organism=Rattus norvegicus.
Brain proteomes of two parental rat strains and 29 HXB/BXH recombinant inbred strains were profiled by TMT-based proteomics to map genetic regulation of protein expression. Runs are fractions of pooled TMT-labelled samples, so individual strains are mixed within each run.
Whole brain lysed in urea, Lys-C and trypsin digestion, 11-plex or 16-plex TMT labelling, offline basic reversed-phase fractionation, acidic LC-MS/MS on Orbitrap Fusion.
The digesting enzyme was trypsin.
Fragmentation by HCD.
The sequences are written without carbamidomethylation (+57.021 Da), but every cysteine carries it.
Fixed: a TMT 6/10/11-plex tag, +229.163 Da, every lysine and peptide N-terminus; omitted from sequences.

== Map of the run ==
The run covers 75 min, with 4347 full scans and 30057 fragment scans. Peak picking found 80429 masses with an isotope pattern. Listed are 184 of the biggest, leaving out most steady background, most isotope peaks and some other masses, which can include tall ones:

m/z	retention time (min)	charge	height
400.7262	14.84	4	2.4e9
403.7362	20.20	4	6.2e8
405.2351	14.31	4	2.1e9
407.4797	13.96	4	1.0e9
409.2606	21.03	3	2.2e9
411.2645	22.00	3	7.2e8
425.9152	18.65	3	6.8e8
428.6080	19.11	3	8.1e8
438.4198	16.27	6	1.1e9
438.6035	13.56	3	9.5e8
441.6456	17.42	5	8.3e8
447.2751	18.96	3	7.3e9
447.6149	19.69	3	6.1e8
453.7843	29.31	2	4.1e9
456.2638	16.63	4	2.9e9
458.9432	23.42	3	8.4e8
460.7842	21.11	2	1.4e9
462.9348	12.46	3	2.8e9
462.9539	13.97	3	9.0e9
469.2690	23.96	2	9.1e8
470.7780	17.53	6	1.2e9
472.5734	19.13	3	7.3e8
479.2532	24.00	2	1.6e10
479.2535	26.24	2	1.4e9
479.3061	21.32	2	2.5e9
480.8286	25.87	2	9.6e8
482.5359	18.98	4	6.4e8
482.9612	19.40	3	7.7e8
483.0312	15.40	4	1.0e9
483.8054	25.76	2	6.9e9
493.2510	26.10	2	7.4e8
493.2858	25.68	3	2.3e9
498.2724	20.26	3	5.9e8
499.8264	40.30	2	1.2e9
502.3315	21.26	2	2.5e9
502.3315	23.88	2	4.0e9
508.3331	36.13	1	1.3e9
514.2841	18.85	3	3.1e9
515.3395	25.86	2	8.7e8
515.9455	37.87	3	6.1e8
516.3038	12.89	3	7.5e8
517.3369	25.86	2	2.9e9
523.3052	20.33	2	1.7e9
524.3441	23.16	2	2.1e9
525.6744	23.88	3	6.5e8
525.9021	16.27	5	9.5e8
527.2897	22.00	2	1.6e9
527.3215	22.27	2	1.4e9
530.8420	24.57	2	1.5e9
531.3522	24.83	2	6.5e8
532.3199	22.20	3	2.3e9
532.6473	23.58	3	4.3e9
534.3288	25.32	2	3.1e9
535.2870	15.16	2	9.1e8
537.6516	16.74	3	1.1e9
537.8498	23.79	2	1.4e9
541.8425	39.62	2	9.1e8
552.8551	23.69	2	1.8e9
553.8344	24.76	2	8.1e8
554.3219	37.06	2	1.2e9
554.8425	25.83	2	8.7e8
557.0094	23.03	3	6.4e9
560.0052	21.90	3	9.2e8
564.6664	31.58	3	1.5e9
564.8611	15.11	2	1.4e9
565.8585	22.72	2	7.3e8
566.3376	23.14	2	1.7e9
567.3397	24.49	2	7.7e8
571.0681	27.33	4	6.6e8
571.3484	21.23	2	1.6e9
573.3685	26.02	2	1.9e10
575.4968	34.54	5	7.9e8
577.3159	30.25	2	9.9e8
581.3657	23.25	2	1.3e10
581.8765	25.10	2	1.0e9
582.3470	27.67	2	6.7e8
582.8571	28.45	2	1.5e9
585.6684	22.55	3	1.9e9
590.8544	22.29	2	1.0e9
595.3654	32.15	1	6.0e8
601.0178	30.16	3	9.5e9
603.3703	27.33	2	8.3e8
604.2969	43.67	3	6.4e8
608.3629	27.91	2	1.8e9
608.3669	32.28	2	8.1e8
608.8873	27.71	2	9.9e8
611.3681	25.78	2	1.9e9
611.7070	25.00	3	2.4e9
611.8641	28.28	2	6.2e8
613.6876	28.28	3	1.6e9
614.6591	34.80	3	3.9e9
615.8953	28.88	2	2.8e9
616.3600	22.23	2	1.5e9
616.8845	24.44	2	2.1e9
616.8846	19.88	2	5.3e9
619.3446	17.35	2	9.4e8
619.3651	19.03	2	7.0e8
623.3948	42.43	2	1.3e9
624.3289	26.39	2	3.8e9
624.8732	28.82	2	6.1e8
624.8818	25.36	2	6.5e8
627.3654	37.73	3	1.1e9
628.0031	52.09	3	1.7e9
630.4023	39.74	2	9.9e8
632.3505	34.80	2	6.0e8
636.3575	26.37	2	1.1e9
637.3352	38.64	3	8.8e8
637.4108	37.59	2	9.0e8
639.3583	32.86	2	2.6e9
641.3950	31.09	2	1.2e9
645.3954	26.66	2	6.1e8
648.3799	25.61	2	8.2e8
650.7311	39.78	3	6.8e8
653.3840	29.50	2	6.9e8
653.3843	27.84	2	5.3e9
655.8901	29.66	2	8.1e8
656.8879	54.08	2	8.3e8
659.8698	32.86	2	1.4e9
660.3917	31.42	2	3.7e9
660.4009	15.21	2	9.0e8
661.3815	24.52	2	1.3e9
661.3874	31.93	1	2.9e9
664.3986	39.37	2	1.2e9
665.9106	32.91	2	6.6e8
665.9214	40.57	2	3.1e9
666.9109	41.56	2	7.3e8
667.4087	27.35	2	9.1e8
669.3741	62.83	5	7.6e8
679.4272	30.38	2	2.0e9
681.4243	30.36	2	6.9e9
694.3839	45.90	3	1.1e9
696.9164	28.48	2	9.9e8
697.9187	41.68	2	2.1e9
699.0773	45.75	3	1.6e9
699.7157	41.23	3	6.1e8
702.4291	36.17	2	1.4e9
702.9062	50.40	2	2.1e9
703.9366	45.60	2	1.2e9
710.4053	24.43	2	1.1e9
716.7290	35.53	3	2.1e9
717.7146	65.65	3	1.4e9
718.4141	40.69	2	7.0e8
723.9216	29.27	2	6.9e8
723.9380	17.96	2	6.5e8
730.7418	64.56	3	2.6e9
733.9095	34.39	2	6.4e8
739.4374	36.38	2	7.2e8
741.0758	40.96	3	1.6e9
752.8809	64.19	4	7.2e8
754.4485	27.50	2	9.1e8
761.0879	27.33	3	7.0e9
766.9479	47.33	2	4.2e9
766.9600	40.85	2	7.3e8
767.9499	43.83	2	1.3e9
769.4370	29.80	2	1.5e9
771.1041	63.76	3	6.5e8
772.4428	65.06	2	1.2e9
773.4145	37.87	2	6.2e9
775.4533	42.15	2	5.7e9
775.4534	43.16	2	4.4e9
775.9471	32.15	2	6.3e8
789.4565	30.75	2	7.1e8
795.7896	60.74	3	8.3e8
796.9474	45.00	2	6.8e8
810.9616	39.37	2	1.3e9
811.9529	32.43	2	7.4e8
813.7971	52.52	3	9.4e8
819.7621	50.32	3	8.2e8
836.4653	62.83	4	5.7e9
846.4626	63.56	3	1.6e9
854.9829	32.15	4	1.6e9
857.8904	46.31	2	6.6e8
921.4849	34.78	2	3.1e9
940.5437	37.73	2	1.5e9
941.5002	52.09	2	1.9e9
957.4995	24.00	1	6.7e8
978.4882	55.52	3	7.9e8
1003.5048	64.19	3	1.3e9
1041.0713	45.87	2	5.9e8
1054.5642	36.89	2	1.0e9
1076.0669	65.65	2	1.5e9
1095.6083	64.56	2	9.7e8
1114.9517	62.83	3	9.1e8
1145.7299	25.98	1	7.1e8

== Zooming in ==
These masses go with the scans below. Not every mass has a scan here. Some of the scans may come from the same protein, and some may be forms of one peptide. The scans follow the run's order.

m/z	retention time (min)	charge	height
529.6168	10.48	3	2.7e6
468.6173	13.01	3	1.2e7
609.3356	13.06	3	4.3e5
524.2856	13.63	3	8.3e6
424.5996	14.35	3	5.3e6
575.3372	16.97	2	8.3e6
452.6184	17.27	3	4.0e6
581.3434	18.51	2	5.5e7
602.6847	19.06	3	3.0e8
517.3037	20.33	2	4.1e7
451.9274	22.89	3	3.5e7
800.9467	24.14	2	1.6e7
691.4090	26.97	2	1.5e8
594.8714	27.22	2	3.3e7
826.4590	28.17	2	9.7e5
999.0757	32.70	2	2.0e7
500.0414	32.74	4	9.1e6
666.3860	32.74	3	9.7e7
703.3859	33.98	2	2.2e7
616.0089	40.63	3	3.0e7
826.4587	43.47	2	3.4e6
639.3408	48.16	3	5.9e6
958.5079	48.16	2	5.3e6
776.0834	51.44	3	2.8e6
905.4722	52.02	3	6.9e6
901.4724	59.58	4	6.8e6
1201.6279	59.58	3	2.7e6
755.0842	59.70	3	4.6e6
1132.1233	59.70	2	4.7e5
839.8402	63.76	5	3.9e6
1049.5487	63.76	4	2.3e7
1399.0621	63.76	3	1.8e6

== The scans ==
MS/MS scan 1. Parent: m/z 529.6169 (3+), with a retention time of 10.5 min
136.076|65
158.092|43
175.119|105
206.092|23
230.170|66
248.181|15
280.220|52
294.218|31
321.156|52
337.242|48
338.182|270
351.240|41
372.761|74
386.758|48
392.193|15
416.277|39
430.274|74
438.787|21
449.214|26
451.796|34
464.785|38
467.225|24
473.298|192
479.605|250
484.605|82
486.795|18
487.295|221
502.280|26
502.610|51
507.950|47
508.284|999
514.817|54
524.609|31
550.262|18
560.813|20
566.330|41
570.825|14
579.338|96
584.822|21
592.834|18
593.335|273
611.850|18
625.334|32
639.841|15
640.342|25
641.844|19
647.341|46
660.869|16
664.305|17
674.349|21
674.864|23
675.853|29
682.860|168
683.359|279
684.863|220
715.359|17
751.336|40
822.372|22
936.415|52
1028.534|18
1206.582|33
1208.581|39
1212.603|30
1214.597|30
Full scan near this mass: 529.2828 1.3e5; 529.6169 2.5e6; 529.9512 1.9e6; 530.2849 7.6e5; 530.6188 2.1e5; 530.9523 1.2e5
Marked peaks: 136.076: Imm-Y, 158.092: y1-NH3, 175.119: y1, 230.170: cleaved tag, 294.218: b1 2+, 321.156: y2-NH3, 338.182: y2, 351.240: b2 2+, 386.758: b3 2+, 430.274: b4 2+, 449.214: y3-H2O, 467.225: y3, 487.295: b5 2+, 508.284: parent-CH4SO 3+, 550.262: y4-CH4SO, 560.813: b6 2+, 625.334: b7 2+, 664.305: y5-CH4SO, 751.336: y6-CH4SO, 822.372: y7-CH4SO, 936.415: y8-CH4SO
Candidates, best first:
- KNASNM(ox)EYR (very strong)

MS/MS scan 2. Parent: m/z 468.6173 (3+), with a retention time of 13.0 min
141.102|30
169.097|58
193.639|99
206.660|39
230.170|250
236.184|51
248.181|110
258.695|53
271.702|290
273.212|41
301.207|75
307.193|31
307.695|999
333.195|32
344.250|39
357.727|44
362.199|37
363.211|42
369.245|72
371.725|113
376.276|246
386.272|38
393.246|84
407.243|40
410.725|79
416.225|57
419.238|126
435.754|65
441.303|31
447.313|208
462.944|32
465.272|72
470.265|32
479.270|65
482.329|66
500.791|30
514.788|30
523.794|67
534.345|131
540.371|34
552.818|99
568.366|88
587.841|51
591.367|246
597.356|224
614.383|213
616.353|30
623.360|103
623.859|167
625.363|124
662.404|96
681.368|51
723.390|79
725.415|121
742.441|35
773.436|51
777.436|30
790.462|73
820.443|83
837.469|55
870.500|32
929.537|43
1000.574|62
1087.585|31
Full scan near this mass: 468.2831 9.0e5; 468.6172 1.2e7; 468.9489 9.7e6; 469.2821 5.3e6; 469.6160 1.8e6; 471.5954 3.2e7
Marked peaks: 193.639: b1 2+, 230.170: cleaved tag, 307.695: b3 2+, 363.211: b4-NH3 2+, 371.725: b4 2+, 376.276: y1, 386.272: b1, 407.243: b5 2+, 435.754: b6 2+, 447.313: y2, 462.944: parent-NH3 3+, 470.265: b7-H2O 2+, 479.270: b7 2+, 482.329: b2-NH3, 500.791: y8-H2O 2+, 514.788: b8 2+, 534.345: y3, 591.367: y4, 597.356: b3-NH3, 614.383: b3, 662.404: y5, 725.415: b4-NH3, 742.441: b4, 773.436: y6-NH3, 790.462: y6, 870.500: b6
Candidates, best first:
- RLDQAGSAK (very strong)

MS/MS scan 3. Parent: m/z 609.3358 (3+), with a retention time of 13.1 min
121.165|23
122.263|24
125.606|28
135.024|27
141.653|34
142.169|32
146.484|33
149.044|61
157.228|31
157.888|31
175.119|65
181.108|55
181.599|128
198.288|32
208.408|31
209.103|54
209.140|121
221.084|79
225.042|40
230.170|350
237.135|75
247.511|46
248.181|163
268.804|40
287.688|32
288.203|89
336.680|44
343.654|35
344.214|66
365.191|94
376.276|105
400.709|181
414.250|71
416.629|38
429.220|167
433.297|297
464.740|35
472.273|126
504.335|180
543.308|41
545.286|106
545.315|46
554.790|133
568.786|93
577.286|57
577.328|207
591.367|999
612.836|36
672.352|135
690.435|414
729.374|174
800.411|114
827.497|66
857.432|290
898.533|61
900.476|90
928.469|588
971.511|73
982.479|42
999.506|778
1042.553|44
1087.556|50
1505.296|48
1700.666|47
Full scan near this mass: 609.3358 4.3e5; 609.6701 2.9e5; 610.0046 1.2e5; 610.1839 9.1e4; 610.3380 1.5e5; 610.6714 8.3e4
Marked peaks: 181.108: internal AH-CO, 209.103: internal AH, 209.140: internal HV-CO, 230.170: cleaved tag, 237.135: internal HV, 344.214: b1, 376.276: y1, 414.250: y6 2+, 433.297: y2, 472.273: b2, 504.335: y3, 543.308: b3, 568.786: b10 2+, 591.367: y4, 672.352: b4, 690.435: y5, 729.374: b5, 800.411: b6, 827.497: y6, 857.432: b7, 898.533: y7, 900.476: a8, 928.469: b8, 971.511: a9, 982.479: b9-NH3, 999.506: b9
Candidates, best first:
- NQAEGAGAAHVSAGK (very strong)

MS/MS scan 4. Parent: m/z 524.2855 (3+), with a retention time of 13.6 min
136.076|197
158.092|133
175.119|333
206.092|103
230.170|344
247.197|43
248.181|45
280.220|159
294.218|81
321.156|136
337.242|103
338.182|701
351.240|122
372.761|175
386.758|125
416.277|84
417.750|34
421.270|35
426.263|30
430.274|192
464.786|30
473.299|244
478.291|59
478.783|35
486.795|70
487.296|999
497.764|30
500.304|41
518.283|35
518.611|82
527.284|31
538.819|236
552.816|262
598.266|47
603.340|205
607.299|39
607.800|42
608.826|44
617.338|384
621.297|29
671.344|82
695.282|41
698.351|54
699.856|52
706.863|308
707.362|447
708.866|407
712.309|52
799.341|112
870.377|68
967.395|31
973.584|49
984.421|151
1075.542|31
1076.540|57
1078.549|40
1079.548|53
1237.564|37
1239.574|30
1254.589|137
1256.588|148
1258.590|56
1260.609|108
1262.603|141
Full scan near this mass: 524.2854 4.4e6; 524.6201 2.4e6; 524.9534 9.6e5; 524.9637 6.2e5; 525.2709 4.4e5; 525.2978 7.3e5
Against scan 1, this peptide measures about 15.99 Da lighter. Recurring here: scan 1's b1 2+, b2 2+, b3 2+, b4 2+, b5 2+, y1 and y2. Shifted by that mass, divided by the ion's charge: scan 1's b6 2+ to 552.816, b7 2+ to 617.338.
Marked peaks: 136.076: Imm-Y, 158.092: y1-NH3, 175.119: y1, 230.170: cleaved tag, 294.218: b1 2+, 321.156: y2-NH3, 338.182: y2, 351.240: b2 2+, 386.758: b3 2+, 421.270: b4-H2O 2+, 430.274: b4 2+, 478.291: b5-H2O 2+, 478.783: b5-NH3 2+, 487.296: b5 2+, 518.283: parent-H2O 3+, 518.611: parent-NH3 3+, 552.816: b6 2+, 598.266: y4, 608.826: b7-NH3 2+, 617.338: b7 2+, 695.282: y5-NH3, 712.309: y5, 799.341: y6, 870.377: y7, 967.395: y8-NH3, 973.584: b5, 984.421: y8
Candidates, best first:
- KNASNMEYR (very strong)

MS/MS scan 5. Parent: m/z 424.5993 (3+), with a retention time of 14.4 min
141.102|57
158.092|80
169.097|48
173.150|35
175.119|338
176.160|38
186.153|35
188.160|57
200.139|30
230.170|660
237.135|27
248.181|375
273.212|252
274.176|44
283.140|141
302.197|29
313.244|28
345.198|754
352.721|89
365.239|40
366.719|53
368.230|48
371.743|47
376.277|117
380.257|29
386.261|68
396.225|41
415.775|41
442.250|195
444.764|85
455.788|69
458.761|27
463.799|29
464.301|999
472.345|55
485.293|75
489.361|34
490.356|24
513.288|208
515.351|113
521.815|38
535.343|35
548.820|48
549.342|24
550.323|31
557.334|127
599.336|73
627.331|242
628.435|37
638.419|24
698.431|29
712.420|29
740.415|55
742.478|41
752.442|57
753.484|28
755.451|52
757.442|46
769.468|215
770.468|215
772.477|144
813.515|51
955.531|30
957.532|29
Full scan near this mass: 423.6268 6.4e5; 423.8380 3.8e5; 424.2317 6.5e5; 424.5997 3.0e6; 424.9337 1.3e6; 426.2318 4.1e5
Marked peaks: 141.102: internal PA-CO, 158.092: y1-NH3, 169.097: internal PA, 175.119: y1, 230.170: cleaved tag, 283.140: internal PAN, 345.198: b1, 371.743: y4-NH3 2+, 380.257: y4 2+, 396.225: internal PANI, 415.775: y5 2+, 442.250: b2, 455.788: y6-NH3 2+, 464.301: y6 2+, 485.293: a3, 513.288: b3, 515.351: y2-NH3, 549.342: b6 2+, 599.336: a4, 627.331: b4, 628.435: y3-NH3, 712.420: a5, 740.415: b5, 742.478: y4-NH3, 753.484: internal PANIK, 813.515: y5-NH3
Candidates, best first:
- DPANIKR (very strong)

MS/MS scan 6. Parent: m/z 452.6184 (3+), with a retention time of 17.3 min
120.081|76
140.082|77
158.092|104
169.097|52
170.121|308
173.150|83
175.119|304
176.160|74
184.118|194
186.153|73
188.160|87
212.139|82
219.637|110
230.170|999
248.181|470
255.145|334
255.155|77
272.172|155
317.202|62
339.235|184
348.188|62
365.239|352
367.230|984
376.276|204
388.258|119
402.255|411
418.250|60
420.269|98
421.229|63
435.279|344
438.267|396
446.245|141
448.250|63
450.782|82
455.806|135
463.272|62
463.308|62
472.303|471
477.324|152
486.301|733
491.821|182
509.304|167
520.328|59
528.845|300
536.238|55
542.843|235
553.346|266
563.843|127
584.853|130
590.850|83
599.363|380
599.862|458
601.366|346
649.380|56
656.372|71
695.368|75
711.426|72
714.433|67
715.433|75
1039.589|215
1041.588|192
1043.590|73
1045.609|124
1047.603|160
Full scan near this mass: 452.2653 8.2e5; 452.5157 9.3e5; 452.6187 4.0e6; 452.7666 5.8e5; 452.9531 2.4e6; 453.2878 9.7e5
Marked peaks: 158.092: y1-NH3, 175.119: y1, 230.170: cleaved tag, 255.145: y2-NH3, 272.172: y2, 317.202: b1, 402.255: b3 2+, 418.250: a2, 446.245: b2, 450.782: b4 2+, 455.806: y6 2+, 486.301: b5 2+, 520.328: y7 2+, 542.843: b6 2+, 553.346: y5
Candidates, best first:
- SEKPALPR (very strong)

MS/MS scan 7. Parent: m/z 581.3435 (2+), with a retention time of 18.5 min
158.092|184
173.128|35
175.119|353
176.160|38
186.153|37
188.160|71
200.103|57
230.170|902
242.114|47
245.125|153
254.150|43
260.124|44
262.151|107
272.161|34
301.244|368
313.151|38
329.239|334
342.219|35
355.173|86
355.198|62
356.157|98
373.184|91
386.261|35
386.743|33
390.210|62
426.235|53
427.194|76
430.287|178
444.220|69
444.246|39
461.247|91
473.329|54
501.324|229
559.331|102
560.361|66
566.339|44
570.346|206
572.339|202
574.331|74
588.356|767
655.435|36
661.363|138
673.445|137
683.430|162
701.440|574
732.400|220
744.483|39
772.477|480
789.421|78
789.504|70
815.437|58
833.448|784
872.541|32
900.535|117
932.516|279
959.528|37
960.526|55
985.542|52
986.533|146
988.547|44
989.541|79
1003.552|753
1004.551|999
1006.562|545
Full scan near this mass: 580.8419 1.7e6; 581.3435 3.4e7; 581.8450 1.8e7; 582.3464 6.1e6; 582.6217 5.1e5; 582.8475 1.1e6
Marked peaks: 158.092: y1-NH3, 175.119: y1, 200.103: internal AQ, 230.170: cleaved tag, 242.114: internal TAS-H2O, 245.125: y2-NH3, 254.150: internal ASL-H2O, 260.124: internal TAS, 262.151: y2, 272.161: internal ASL, 301.244: a1, 329.239: b1, 373.184: y3-NH3, 390.210: y3, 430.287: b2, 444.220: y4-NH3, 461.247: y4, 473.329: a3, 501.324: b3, 560.361: a4, 570.346: b4-H2O, 572.339: parent-H2O 2+, 574.331: y5, 588.356: b4, 661.363: y6, 673.445: a5, 683.430: b5-H2O, 701.440: b5, 732.400: y7, 744.483: a6, 772.477: b6, 815.437: y8-H2O, 833.448: y8, 872.541: a7, 900.535: b7
Candidates, best first:
- VTASLAQSR (very strong)

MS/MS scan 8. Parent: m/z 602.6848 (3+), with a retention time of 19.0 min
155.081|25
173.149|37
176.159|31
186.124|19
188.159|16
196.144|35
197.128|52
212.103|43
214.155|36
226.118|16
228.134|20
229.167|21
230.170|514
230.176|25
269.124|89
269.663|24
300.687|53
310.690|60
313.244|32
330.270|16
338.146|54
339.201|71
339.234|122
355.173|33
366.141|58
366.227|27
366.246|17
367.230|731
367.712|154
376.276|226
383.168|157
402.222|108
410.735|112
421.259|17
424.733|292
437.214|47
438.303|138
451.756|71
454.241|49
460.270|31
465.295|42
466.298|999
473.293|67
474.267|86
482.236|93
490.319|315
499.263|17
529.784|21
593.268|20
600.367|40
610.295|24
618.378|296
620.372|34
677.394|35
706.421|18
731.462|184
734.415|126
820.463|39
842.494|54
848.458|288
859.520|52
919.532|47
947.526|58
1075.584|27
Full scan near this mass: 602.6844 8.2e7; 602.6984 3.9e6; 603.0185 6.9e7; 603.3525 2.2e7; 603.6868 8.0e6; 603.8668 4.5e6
Marked peaks: 155.081: internal PG, 197.128: internal VP, 212.103: internal PGG, 228.134: internal VQ, 230.170: cleaved tag, 269.124: internal PGGG, 310.690: b4 2+, 339.201: b5 2+, 339.234: a1, 367.230: b1, 367.712: b6 2+, 376.276: y1, 383.168: internal PGGGN, 424.733: b7 2+, 438.303: a2, 466.298: b2, 473.293: y2-NH3, 474.267: b8 2+, 482.236: internal PGGGNV, 490.319: y2, 529.784: b9-NH3 2+, 600.367: y3-H2O, 618.378: y3, 620.372: b4, 677.394: b5, 706.421: a6, 731.462: y4, 734.415: b6, 820.463: a7, 842.494: y5-NH3, 848.458: b7, 859.520: y5, 919.532: a8, 947.526: b8, 1075.584: b9
Candidates, best first:
- HVPGGGNVQIQNK (very strong)

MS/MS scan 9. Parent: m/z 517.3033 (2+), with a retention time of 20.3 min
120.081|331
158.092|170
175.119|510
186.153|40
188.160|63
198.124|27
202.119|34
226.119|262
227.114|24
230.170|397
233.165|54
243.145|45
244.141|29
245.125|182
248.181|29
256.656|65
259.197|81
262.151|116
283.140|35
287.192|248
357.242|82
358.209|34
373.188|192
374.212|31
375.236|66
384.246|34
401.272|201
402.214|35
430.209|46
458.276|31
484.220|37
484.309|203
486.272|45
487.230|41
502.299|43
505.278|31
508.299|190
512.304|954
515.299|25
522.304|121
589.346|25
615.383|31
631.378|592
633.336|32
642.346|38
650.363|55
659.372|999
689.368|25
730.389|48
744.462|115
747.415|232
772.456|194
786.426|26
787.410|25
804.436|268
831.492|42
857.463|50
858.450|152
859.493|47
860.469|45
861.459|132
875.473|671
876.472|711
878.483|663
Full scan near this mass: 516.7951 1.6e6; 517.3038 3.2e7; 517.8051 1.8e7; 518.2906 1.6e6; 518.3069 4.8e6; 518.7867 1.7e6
Marked peaks: 120.081: Imm-F, 158.092: y1-NH3, 175.119: y1, 198.124: internal PQ-CO, 226.119: internal PQ, 230.170: cleaved tag, 244.141: y2-H2O, 245.125: y2-NH3, 259.197: a1, 262.151: y2, 287.192: b1, 358.209: y3-NH3, 373.188: internal PQF, 374.212: y6 2+, 375.236: y3, 384.246: b2, 484.309: a3, 486.272: internal PQFI, 505.278: y4-NH3, 508.299: parent-H2O 2+, 512.304: b3, 522.304: y4, 631.378: a4, 633.336: y5-NH3, 642.346: b4-NH3, 650.363: y5, 659.372: b4, 730.389: y6-NH3, 744.462: a5, 747.415: y6, 772.456: b5, 831.492: a6, 859.493: b6
Candidates, best first:
- GPQFISR (very strong)

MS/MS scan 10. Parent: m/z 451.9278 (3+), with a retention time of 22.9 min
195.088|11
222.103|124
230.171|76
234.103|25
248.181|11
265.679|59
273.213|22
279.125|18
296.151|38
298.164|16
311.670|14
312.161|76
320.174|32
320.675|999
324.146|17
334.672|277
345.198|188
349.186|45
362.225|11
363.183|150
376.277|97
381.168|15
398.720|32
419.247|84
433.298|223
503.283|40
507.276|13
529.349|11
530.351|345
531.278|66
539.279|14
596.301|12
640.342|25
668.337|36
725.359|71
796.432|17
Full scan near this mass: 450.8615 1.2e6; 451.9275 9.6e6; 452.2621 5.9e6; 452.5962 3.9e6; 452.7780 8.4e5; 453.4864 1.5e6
Marked peaks: 195.088: internal HG, 230.171: cleaved tag, 265.679: y3 2+, 296.151: internal WH-CO, 324.146: internal WH, 334.672: b3 2+, 345.198: b1, 363.183: b4 2+, 376.277: y1, 381.168: internal WHG, 433.298: y2, 503.283: a2, 530.351: y3, 531.278: b2, 640.342: a3, 668.337: b3, 725.359: b4
Candidates, best first:
- DWHGVPGK (very strong)

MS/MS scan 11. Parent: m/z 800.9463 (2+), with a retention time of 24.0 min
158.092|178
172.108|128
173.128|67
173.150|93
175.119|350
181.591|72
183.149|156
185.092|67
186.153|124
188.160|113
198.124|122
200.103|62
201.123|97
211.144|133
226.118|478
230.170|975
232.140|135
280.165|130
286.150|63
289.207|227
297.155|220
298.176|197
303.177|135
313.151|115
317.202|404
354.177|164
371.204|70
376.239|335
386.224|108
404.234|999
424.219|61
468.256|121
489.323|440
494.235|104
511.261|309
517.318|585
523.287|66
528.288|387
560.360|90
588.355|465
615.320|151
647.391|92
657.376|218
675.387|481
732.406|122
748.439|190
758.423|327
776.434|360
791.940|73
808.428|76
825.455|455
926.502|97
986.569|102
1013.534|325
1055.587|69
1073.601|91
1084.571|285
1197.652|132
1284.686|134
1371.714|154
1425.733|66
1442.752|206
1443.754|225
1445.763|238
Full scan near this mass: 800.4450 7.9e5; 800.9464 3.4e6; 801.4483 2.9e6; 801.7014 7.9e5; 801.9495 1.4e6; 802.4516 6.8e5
Marked peaks: 158.092: y1-NH3, 172.108: internal QA-CO, 173.128: internal SI-CO, 175.119: y1, 183.149: internal PL-CO, 185.092: internal SP, 198.124: internal PQ-CO, 200.103: internal QA, 201.123: internal SI, 211.144: internal PL, 226.118: internal PQ, 230.170: cleaved tag, 232.140: y2, 280.165: internal PLS-H2O, 286.150: y3-NH3, 289.207: a1, 297.155: internal PQA, 298.176: internal PLS, 303.177: y3, 313.151: internal SPQ, 317.202: b1, 354.177: internal PQAG, 376.239: a2, 386.224: b2-H2O, 404.234: b2, 489.323: a3, 511.261: y5-NH3, 517.318: b3, 523.287: internal PLSPQ, 528.288: y5, 560.360: a4, 588.355: b4, 615.320: y6, 647.391: a5, 657.376: b5-H2O, 675.387: b5, 748.439: a6, 758.423: b6-H2O, 776.434: b6, 791.940: parent-H2O 2+, 808.428: y8-NH3, 825.455: y8, 926.502: y9, 986.569: b8, 1013.534: y10, 1055.587: b9-H2O, 1073.601: b9, 1084.571: y11, 1197.652: y12, 1284.686: y13
Candidates, best first:
- SSIASTPLSPQAGR (very strong)

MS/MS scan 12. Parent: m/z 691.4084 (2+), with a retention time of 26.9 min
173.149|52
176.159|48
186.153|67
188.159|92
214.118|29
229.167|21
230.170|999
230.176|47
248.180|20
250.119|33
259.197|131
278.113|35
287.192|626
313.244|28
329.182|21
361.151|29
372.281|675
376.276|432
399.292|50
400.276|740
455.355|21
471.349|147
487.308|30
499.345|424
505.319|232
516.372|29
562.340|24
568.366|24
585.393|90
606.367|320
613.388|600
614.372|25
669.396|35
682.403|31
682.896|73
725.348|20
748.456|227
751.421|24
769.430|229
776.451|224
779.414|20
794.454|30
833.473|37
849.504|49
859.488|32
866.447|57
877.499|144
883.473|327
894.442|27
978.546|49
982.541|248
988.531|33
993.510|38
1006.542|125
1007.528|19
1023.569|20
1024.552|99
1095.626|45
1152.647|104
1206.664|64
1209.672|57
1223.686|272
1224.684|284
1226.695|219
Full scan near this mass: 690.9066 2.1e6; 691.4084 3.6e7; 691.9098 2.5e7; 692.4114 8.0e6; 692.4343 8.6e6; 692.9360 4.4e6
Marked peaks: 214.118: internal VN, 230.170: cleaved tag, 250.119: internal NY-CO, 259.197: a1, 278.113: internal NY, 287.192: b1, 372.281: a2, 376.276: y1, 400.276: b2, 471.349: a3, 487.308: y2-H2O, 499.345: b3, 505.319: y2, 585.393: a4, 606.367: y3, 613.388: b4, 682.403: parent-H2O 2+, 682.896: parent-NH3 2+, 748.456: a5, 751.421: y4-H2O, 769.430: y4, 776.451: b5, 849.504: a6, 859.488: b6-H2O, 866.447: y5-NH3, 877.499: b6, 883.473: y5, 978.546: a7, 982.541: y6, 988.531: b7-H2O, 1006.542: b7, 1095.626: y7
Candidates, best first:
- GIVNYTEK (very strong)

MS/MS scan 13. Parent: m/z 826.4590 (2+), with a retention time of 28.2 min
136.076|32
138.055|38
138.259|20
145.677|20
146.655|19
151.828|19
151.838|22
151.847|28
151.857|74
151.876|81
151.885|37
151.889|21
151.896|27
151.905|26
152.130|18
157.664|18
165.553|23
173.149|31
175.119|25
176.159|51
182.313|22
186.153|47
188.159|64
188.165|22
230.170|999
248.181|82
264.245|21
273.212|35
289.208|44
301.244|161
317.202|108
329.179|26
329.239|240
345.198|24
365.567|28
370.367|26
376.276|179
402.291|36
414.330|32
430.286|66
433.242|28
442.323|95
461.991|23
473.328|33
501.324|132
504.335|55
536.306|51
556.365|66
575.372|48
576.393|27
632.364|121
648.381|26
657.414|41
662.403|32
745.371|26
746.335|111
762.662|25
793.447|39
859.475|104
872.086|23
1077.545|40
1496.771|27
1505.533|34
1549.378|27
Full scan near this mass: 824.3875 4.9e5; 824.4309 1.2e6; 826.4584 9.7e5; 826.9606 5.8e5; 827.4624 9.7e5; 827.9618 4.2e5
Marked peaks: 230.170: cleaved tag, 301.244: a1, 329.239: b1, 376.276: y1, 414.330: a2, 442.323: b2, 504.335: y2, 556.365: b3, 575.372: y3, 657.414: b4, 662.403: y4, 793.447: y5, 859.475: b6, 1077.545: b8
Candidates, best first:
- VINTSDMSAQK (very strong)

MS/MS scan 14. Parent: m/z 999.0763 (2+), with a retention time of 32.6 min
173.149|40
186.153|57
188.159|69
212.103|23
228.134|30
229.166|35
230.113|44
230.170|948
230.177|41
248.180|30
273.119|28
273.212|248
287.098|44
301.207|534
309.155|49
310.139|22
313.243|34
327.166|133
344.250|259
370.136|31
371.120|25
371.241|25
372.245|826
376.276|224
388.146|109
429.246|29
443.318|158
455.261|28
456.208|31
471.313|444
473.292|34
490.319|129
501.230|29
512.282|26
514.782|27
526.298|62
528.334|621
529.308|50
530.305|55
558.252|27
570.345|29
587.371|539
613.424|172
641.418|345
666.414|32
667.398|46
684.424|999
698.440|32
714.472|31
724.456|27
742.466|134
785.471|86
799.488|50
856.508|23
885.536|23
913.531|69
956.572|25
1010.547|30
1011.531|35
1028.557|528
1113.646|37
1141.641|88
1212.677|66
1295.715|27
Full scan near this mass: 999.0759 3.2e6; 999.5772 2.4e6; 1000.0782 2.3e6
Marked peaks: 212.103: internal PN, 228.134: internal AVG, 230.170: cleaved tag, 273.119: internal TGN, 273.212: a1, 287.098: internal GND, 301.207: b1, 309.155: internal PPN, 344.250: a2, 372.245: b2, 376.276: y1, 388.146: internal TGND, 443.318: a3, 471.313: b3, 473.292: y2-NH3, 490.319: y2, 528.334: b4, 570.345: y3-NH3, 587.371: y3, 613.424: a5, 641.418: b5, 666.414: y4-H2O, 667.398: y4-NH3, 684.424: y4, 714.472: a6, 724.456: b6-H2O, 742.466: b6, 785.471: y5, 799.488: b7, 856.508: y6, 885.536: a8, 913.531: b8, 1010.547: b9-H2O, 1011.531: b9-NH3, 1028.557: b9, 1113.646: a10, 1141.641: b10, 1212.677: b11, 1295.715: b12-H2O
Candidates, best first:
- AAVGLTGNDIATPPNK (very strong)

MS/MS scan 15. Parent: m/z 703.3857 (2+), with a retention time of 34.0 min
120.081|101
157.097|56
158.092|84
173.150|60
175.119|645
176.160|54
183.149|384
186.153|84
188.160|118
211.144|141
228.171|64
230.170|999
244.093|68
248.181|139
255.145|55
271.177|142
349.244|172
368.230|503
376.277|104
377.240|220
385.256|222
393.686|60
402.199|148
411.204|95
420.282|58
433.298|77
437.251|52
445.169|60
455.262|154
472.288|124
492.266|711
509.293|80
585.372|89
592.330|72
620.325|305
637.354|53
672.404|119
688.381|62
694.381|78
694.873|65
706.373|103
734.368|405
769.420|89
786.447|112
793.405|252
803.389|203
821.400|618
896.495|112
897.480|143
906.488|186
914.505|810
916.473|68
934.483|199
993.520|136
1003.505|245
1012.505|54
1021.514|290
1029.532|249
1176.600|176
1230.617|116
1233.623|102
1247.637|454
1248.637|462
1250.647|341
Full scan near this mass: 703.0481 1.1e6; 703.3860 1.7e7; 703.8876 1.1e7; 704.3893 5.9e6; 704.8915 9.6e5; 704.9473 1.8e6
Marked peaks: 120.081: Imm-F, 158.092: y1-NH3, 175.119: y1, 183.149: internal PI-CO, 211.144: internal PI, 230.170: cleaved tag, 244.093: internal DQ, 271.177: y2-NH3, 349.244: a1, 368.230: y3-NH3, 377.240: b1, 385.256: y3, 402.199: internal NSLS, 445.169: internal DQNS, 455.262: y4-NH3, 472.288: y4, 492.266: b2, 585.372: y5, 592.330: a3, 620.325: b3, 672.404: y6, 694.381: parent-H2O 2+, 694.873: parent-NH3 2+, 706.373: a4, 734.368: b4, 769.420: y7-NH3, 786.447: y7, 793.405: a5, 803.389: b5-H2O, 821.400: b5, 896.495: y8-H2O, 897.480: y8-NH3, 906.488: a6, 914.505: y8, 916.473: b6-H2O, 934.483: b6, 993.520: a7, 1003.505: b7-H2O, 1012.505: y9-NH3, 1021.514: b7, 1029.532: y9
Candidates, best first:
- FDQNSLSPIR (very strong)

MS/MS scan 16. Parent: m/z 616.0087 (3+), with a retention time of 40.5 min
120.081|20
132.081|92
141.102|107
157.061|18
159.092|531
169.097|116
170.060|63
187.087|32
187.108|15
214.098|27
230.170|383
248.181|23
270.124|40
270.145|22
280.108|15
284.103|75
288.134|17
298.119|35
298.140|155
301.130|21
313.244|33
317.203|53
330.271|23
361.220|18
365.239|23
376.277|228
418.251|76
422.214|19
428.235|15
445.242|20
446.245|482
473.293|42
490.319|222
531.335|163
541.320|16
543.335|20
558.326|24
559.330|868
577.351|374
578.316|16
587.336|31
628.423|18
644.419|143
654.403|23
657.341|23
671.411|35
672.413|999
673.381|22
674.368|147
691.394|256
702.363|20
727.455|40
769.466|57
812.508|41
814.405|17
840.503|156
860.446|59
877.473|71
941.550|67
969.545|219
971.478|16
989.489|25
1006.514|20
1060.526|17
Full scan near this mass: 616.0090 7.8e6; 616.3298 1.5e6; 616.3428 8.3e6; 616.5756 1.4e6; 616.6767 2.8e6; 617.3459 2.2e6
Marked peaks: 141.102: internal PA-CO, 159.092: Imm-W, 169.097: internal PA, 230.170: cleaved tag, 298.140: internal PAE, 301.130: internal WN, 317.203: b1, 376.277: y1, 418.251: a2, 428.235: b2-H2O, 446.245: b2, 473.293: y2-NH3, 490.319: y2, 531.335: a3, 541.320: b3-H2O, 559.330: b3, 577.351: y3, 644.419: a4, 654.403: b4-H2O, 672.413: b4, 673.381: y4-H2O, 674.368: y4-NH3, 691.394: y4, 769.466: b5, 812.508: a6, 840.503: b6, 860.446: y5-NH3, 877.473: y5, 941.550: a7, 969.545: b7, 989.489: y6-NH3, 1006.514: y6, 1060.526: y7-NH3
Candidates, best first:
- SELLPAEWNSNK (very strong)

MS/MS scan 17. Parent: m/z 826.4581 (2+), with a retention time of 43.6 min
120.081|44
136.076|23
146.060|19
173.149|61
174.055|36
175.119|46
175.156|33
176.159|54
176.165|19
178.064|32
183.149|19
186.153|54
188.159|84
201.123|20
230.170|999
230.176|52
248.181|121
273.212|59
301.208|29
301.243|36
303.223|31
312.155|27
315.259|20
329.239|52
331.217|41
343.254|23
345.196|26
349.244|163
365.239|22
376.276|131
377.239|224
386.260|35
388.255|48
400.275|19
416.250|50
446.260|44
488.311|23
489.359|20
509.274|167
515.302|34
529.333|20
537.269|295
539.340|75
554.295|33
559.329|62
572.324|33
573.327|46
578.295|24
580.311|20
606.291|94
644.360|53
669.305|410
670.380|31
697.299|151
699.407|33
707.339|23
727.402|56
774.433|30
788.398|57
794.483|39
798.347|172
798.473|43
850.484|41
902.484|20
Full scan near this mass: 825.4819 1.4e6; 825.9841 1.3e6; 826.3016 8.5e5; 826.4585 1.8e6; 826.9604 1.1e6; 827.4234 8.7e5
Marked peaks: 136.076: Imm-Y, 230.170: cleaved tag, 376.276: y1, 388.255: a1, 416.250: b1, 529.333: b2, 539.340: y2, 644.360: b3, 850.484: y5
Candidates, best first:
- WLDGTPVDYK (strong)

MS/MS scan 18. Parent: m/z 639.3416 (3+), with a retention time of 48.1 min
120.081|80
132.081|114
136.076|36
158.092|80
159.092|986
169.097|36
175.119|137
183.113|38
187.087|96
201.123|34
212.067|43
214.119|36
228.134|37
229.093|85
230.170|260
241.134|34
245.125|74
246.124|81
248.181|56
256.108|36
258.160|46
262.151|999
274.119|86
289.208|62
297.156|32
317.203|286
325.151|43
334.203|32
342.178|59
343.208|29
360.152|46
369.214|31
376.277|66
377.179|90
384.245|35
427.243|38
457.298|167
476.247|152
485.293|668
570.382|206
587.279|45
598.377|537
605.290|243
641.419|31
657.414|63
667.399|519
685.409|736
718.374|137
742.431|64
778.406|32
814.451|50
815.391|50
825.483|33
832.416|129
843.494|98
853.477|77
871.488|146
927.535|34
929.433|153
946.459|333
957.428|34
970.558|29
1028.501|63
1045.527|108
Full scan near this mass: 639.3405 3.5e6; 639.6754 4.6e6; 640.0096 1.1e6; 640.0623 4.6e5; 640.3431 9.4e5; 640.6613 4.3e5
Marked peaks: 158.092: y1-NH3, 159.092: Imm-W, 169.097: internal PA, 175.119: y1, 183.113: internal IS-H2O, 201.123: internal IS, 214.119: internal VN, 228.134: internal NL, 229.093: internal NN, 230.170: cleaved tag, 245.125: y2-NH3, 246.124: internal SW-CO, 256.108: internal SW-H2O, 262.151: y2, 274.119: internal SW, 289.208: a1, 317.203: b1, 342.178: internal NNL, 360.152: y3-NH3, 369.214: internal PAIS, 377.179: y3, 457.298: a3, 476.247: y4, 485.293: b3, 570.382: a4, 587.279: y5-H2O, 598.377: b4, 605.290: y5, 657.414: a5, 667.399: b5-H2O, 685.409: b5, 718.374: y6, 815.391: y7-NH3, 832.416: y7, 843.494: a6, 853.477: b6-H2O, 871.488: b6, 929.433: y8-NH3, 946.459: y8, 970.558: b7, 1028.501: y9-NH3, 1045.527: y9
Candidates, best first:
- SPAISWVNNLEVDSR (very strong)

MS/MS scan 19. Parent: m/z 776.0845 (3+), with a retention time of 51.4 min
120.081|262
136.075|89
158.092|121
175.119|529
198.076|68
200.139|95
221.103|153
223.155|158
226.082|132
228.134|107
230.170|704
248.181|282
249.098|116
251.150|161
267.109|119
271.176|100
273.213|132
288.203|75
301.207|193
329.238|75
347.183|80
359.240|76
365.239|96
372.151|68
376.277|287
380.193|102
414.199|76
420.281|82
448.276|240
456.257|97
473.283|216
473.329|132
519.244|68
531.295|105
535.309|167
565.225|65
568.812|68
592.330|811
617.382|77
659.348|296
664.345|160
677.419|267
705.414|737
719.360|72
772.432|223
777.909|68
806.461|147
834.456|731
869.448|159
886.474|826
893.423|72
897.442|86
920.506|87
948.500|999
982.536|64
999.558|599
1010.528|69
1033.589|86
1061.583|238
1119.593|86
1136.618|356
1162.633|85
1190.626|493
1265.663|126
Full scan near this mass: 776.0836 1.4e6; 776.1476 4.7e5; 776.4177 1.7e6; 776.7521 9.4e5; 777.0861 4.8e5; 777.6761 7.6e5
Marked peaks: 120.081: Imm-F, 158.092: y1-NH3, 175.119: y1, 200.139: internal NL-CO, 223.155: internal HL-CO, 228.134: internal NL, 230.170: cleaved tag, 249.098: internal EH-H2O, 251.150: internal HL, 267.109: internal EH, 271.176: y2-NH3, 273.213: a1, 288.203: y2, 301.207: b1, 359.240: y3, 372.151: internal GENA, 380.193: internal LEH, 414.199: internal GLEN, 420.281: a2, 448.276: b2, 456.257: y4-NH3, 473.283: y4, 535.309: b3, 568.812: y10 2+, 592.330: b4, 659.348: y6, 664.345: b10 2+, 677.419: a5, 705.414: b5, 772.432: y7, 777.909: b12 2+, 806.461: a6, 834.456: b6, 869.448: y8-NH3, 886.474: y8, 920.506: a7, 948.500: b7, 982.536: y9-NH3, 999.558: y9, 1033.589: a8, 1061.583: b8, 1119.593: y10-NH3, 1136.618: y10, 1162.633: a9, 1190.626: b9, 1265.663: y11
Candidates, best first:
- AFSGLENLEHLNLGENAIR (very strong)

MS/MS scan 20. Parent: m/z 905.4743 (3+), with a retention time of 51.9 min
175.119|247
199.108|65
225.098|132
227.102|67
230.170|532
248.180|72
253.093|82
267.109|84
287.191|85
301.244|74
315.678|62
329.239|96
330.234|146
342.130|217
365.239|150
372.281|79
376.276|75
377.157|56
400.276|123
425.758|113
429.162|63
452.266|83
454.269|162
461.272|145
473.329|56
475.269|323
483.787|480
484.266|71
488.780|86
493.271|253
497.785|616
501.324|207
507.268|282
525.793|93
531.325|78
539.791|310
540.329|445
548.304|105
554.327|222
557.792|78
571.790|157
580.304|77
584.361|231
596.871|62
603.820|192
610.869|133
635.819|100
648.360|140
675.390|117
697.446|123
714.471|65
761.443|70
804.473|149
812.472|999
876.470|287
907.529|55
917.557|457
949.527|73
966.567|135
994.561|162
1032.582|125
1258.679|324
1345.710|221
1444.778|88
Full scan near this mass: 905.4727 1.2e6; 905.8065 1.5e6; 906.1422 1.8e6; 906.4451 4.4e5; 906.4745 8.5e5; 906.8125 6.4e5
Marked peaks: 175.119: y1, 230.170: cleaved tag, 287.191: b1, 342.130: internal PED, 372.281: a2, 400.276: b2, 429.162: internal SPED, 473.329: a3, 501.324: b3, 507.268: b7 2+, 531.325: y4-NH3, 571.790: b8 2+, 584.361: b4-CH4SO, 635.819: b9 2+, 648.360: b4, 697.446: b5-CH4SO, 761.443: b5, 804.473: y7, 812.472: b6-CH4SO, 876.470: b6, 917.557: y8, 949.527: b7-CH4SO, 1032.582: y9, 1258.679: y11, 1345.710: y12, 1444.778: y13
Candidates, best first:
- GLTM(ox)LDHEQVSPEDLGAQFLIR (very strong)

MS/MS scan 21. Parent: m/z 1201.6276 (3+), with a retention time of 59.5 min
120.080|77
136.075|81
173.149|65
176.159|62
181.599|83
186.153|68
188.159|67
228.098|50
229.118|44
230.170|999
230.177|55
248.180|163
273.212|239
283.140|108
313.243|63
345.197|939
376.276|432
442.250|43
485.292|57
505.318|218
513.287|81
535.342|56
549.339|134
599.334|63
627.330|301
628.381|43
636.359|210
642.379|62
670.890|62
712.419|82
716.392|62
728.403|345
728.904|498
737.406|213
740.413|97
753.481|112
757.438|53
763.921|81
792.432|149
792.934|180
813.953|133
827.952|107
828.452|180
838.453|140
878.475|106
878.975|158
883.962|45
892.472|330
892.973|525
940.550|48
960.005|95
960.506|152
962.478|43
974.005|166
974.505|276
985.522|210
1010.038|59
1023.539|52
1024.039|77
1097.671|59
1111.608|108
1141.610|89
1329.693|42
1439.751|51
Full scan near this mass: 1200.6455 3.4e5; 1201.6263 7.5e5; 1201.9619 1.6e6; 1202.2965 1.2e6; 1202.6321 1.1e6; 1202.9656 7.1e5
Marked peaks: 120.080: Imm-F, 136.075: Imm-Y, 229.118: internal VE, 230.170: cleaved tag, 283.140: internal PAN, 345.197: b1, 376.276: y1, 442.250: b2, 485.292: a3, 505.318: y2, 513.287: b3, 549.339: b6 2+, 599.334: a4, 627.330: b4, 636.359: y3, 642.379: b7 2+, 670.890: b8 2+, 712.419: a5, 716.392: internal KWGD, 728.403: b9 2+, 728.904: b9 2+ isotope, 737.406: y4, 740.413: b5, 753.481: internal PANIK, 763.921: b10 2+, 792.432: b11 2+, 792.934: b11 2+ isotope, 827.952: b12 2+, 828.452: b12 2+ isotope, 838.453: y5, 883.962: b13-NH3 2+, 892.472: b13 2+, 892.973: b13 2+ isotope, 974.005: b14 2+, 974.505: b14 2+ isotope, 985.522: y6, 1023.539: b15 2+, 1024.039: b15 2+ isotope, 1097.671: b6, 1141.610: y8, 1329.693: y10
Candidates, best first:
- DPANIKWGDAGAEYVVESTGVFTTMEK (very strong)

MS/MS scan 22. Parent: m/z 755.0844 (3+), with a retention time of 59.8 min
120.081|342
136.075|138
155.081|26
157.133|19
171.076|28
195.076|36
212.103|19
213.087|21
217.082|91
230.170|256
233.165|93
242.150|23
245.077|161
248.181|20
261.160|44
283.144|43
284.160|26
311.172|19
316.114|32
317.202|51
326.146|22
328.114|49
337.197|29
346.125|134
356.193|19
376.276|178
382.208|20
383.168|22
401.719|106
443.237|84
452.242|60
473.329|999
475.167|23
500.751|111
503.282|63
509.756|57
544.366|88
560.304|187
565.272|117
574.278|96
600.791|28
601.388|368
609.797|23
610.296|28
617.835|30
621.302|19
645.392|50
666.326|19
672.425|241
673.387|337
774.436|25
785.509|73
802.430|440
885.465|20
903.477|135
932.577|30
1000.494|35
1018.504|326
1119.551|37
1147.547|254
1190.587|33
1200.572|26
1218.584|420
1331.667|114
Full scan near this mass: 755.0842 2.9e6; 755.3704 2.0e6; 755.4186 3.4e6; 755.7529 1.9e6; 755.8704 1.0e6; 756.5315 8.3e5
Marked peaks: 120.081: Imm-F, 217.082: internal TD, 230.170: cleaved tag, 233.165: internal LF-CO, 242.150: internal LAG, 245.077: internal DE, 261.160: internal LF, 316.114: internal DEA, 317.202: b1, 328.114: internal ETD-H2O, 346.125: internal ETD, 376.276: y1, 473.329: y2, 475.167: internal ETDE, 503.282: b2, 544.366: y3, 560.304: b3, 601.388: y4, 645.392: a4, 672.425: y5, 673.387: b4, 774.436: a5, 785.509: y6, 802.430: b5, 885.465: b6-H2O, 903.477: b6, 932.577: y7, 1000.494: b7-H2O, 1018.504: b7, 1119.551: a8, 1147.547: b8, 1190.587: a9, 1200.572: b9-H2O, 1218.584: b9, 1331.667: b10
Candidates, best first:
- SWGLETDEALFLAGAPK (very strong)

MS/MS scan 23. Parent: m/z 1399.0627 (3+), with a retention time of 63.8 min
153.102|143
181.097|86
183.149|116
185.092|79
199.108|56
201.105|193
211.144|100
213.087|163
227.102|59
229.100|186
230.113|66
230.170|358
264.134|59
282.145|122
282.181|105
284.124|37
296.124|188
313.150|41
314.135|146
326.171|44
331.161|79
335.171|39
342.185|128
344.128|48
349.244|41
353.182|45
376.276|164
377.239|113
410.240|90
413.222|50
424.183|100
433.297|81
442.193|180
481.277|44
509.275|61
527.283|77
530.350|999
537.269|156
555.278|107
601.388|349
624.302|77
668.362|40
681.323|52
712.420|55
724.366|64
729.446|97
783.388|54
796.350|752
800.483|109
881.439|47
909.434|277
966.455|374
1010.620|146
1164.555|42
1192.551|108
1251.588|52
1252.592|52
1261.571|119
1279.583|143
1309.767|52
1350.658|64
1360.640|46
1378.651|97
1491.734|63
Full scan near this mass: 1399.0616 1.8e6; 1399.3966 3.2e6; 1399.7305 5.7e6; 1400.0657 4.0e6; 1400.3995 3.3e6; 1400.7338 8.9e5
Marked peaks: 181.097: internal PT-H2O, 183.149: internal LP-CO, 185.092: internal PD-CO, 199.108: internal PT, 201.105: internal PM-CO, 211.144: internal LP, 213.087: internal PD, 227.102: internal PE, 229.100: internal PM, 230.113: internal TQ, 230.170: cleaved tag, 282.181: internal PLA, 284.124: internal GPE, 296.124: internal PES-H2O, 314.135: internal PES, 326.171: internal LPD, 342.185: internal PML, 344.128: internal DPM, 349.244: a1, 376.276: y1, 377.239: b1, 410.240: internal PLAQ, 413.222: internal PMLA, 433.297: y2, 442.193: internal PDTQ, 481.277: internal PLAQA, 509.275: a2, 530.350: y3, 537.269: b2, 555.278: internal PDTQL, 601.388: y4, 624.302: b3, 668.362: internal PDTQLL, 681.323: b4, 712.420: y5-NH3, 729.446: y5, 796.350: b5, 800.483: y6, 881.439: a6, 909.434: b6, 966.455: b7, 1010.620: y8, 1164.555: a9, 1192.551: b9, 1251.588: a10, 1252.592: a10 isotope, 1261.571: b10-H2O, 1279.583: b10, 1309.767: y11, 1350.658: a11, 1360.640: b11-H2O, 1378.651: b11, 1491.734: b12
Candidates, best first:
- FCSGDLGPESVLPDTQLLDPMLAEAPTTPLAQAPGK (very strong)

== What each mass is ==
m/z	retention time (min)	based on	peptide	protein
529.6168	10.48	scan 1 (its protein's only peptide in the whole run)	KNASNM(ox)EYR	Nptn (rests on one peptide)
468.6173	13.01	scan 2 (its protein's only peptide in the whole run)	RLDQAGSAK	Wasf3 (rests on one peptide)
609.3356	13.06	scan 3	NQAEGAGAAHVSAGK	Etl4
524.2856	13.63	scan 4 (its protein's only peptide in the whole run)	KNASNMEYR	Nptn (rests on one peptide)
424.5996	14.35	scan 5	DPANIKR	a variant or close relative of Gapdh
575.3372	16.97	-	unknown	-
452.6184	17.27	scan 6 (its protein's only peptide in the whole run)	SEKPALPR	Tyrosine-protein kinase (Q2PYT3) (rests on one peptide)
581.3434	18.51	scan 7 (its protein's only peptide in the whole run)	VTASLAQSR	Slc4a1 (rests on one peptide)
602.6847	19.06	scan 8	HVPGGGNVQIQNK	a variant or close relative of Map4
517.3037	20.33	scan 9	GPQFISR	Vtn
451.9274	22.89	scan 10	DWHGVPGK	Vtn
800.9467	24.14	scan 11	SSIASTPLSPQAGR	Etl4
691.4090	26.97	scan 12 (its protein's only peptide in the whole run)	GIVNYTEK	Prepl (rests on one peptide)
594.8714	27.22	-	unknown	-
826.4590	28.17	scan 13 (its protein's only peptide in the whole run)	VINTSDMSAQK	Ttc3 (rests on one peptide)
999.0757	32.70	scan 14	AAVGLTGNDIATPPNK	Map4
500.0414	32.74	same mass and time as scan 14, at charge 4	AAVGLTGNDIATPPNK	Map4
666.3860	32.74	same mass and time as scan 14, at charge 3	AAVGLTGNDIATPPNK	Map4
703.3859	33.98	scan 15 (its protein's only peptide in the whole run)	FDQNSLSPIR	Cntnap4 (rests on one peptide)
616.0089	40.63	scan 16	SELLPAEWNSNK	Psmf1
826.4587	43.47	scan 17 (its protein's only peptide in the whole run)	WLDGTPVDYK	Colec12 (rests on one peptide)
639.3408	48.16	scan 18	SPAISWVNNLEVDSR	Uggt1
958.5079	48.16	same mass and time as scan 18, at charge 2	SPAISWVNNLEVDSR	Uggt1
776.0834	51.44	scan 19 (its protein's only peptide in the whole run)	AFSGLENLEHLNLGENAIR	Lrig1 (rests on one peptide)
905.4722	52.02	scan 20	GLTM(ox)LDHEQVSPEDLGAQFLIR	Sae1
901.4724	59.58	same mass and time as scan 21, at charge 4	DPANIKWGDAGAEYVVESTGVFTTMEK	Gapdh
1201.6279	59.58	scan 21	DPANIKWGDAGAEYVVESTGVFTTMEK	Gapdh
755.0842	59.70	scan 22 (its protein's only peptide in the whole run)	SWGLETDEALFLAGAPK	Nt5c1a (rests on one peptide)
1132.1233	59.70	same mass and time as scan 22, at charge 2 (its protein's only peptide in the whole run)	SWGLETDEALFLAGAPK	Nt5c1a (rests on one peptide)
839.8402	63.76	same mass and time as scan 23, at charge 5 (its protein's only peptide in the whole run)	FCSGDLGPESVLPDTQLLDPMLAEAPTTPLAQAPGK	Slc27a1 (rests on one peptide)
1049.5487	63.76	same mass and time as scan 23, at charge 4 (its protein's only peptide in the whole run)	FCSGDLGPESVLPDTQLLDPMLAEAPTTPLAQAPGK	Slc27a1 (rests on one peptide)
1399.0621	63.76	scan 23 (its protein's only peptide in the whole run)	FCSGDLGPESVLPDTQLLDPMLAEAPTTPLAQAPGK	Slc27a1 (rests on one peptide)

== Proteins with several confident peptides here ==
- Scans 3 and 11: 2 peptides of Enhancer trap locus 4 (Etl4, A0A8I6GEH8). These scans cover residues 658-672 and 1882-1895 of its 1992 residues.
- Scans 5 and 21: 2 peptides of Glyceraldehyde-3-phosphate dehydrogenase (Gapdh, P04797) or of its close relatives.
- Scans 8 and 14: 2 peptides of Microtubule-associated protein 4 (Map4, Q5M7W5) or of its close relatives.
- Scans 9 and 10: 2 peptides of Aa1018 (Vtn, Q7TQ11). These scans cover residues 341-355 of its 490 residues.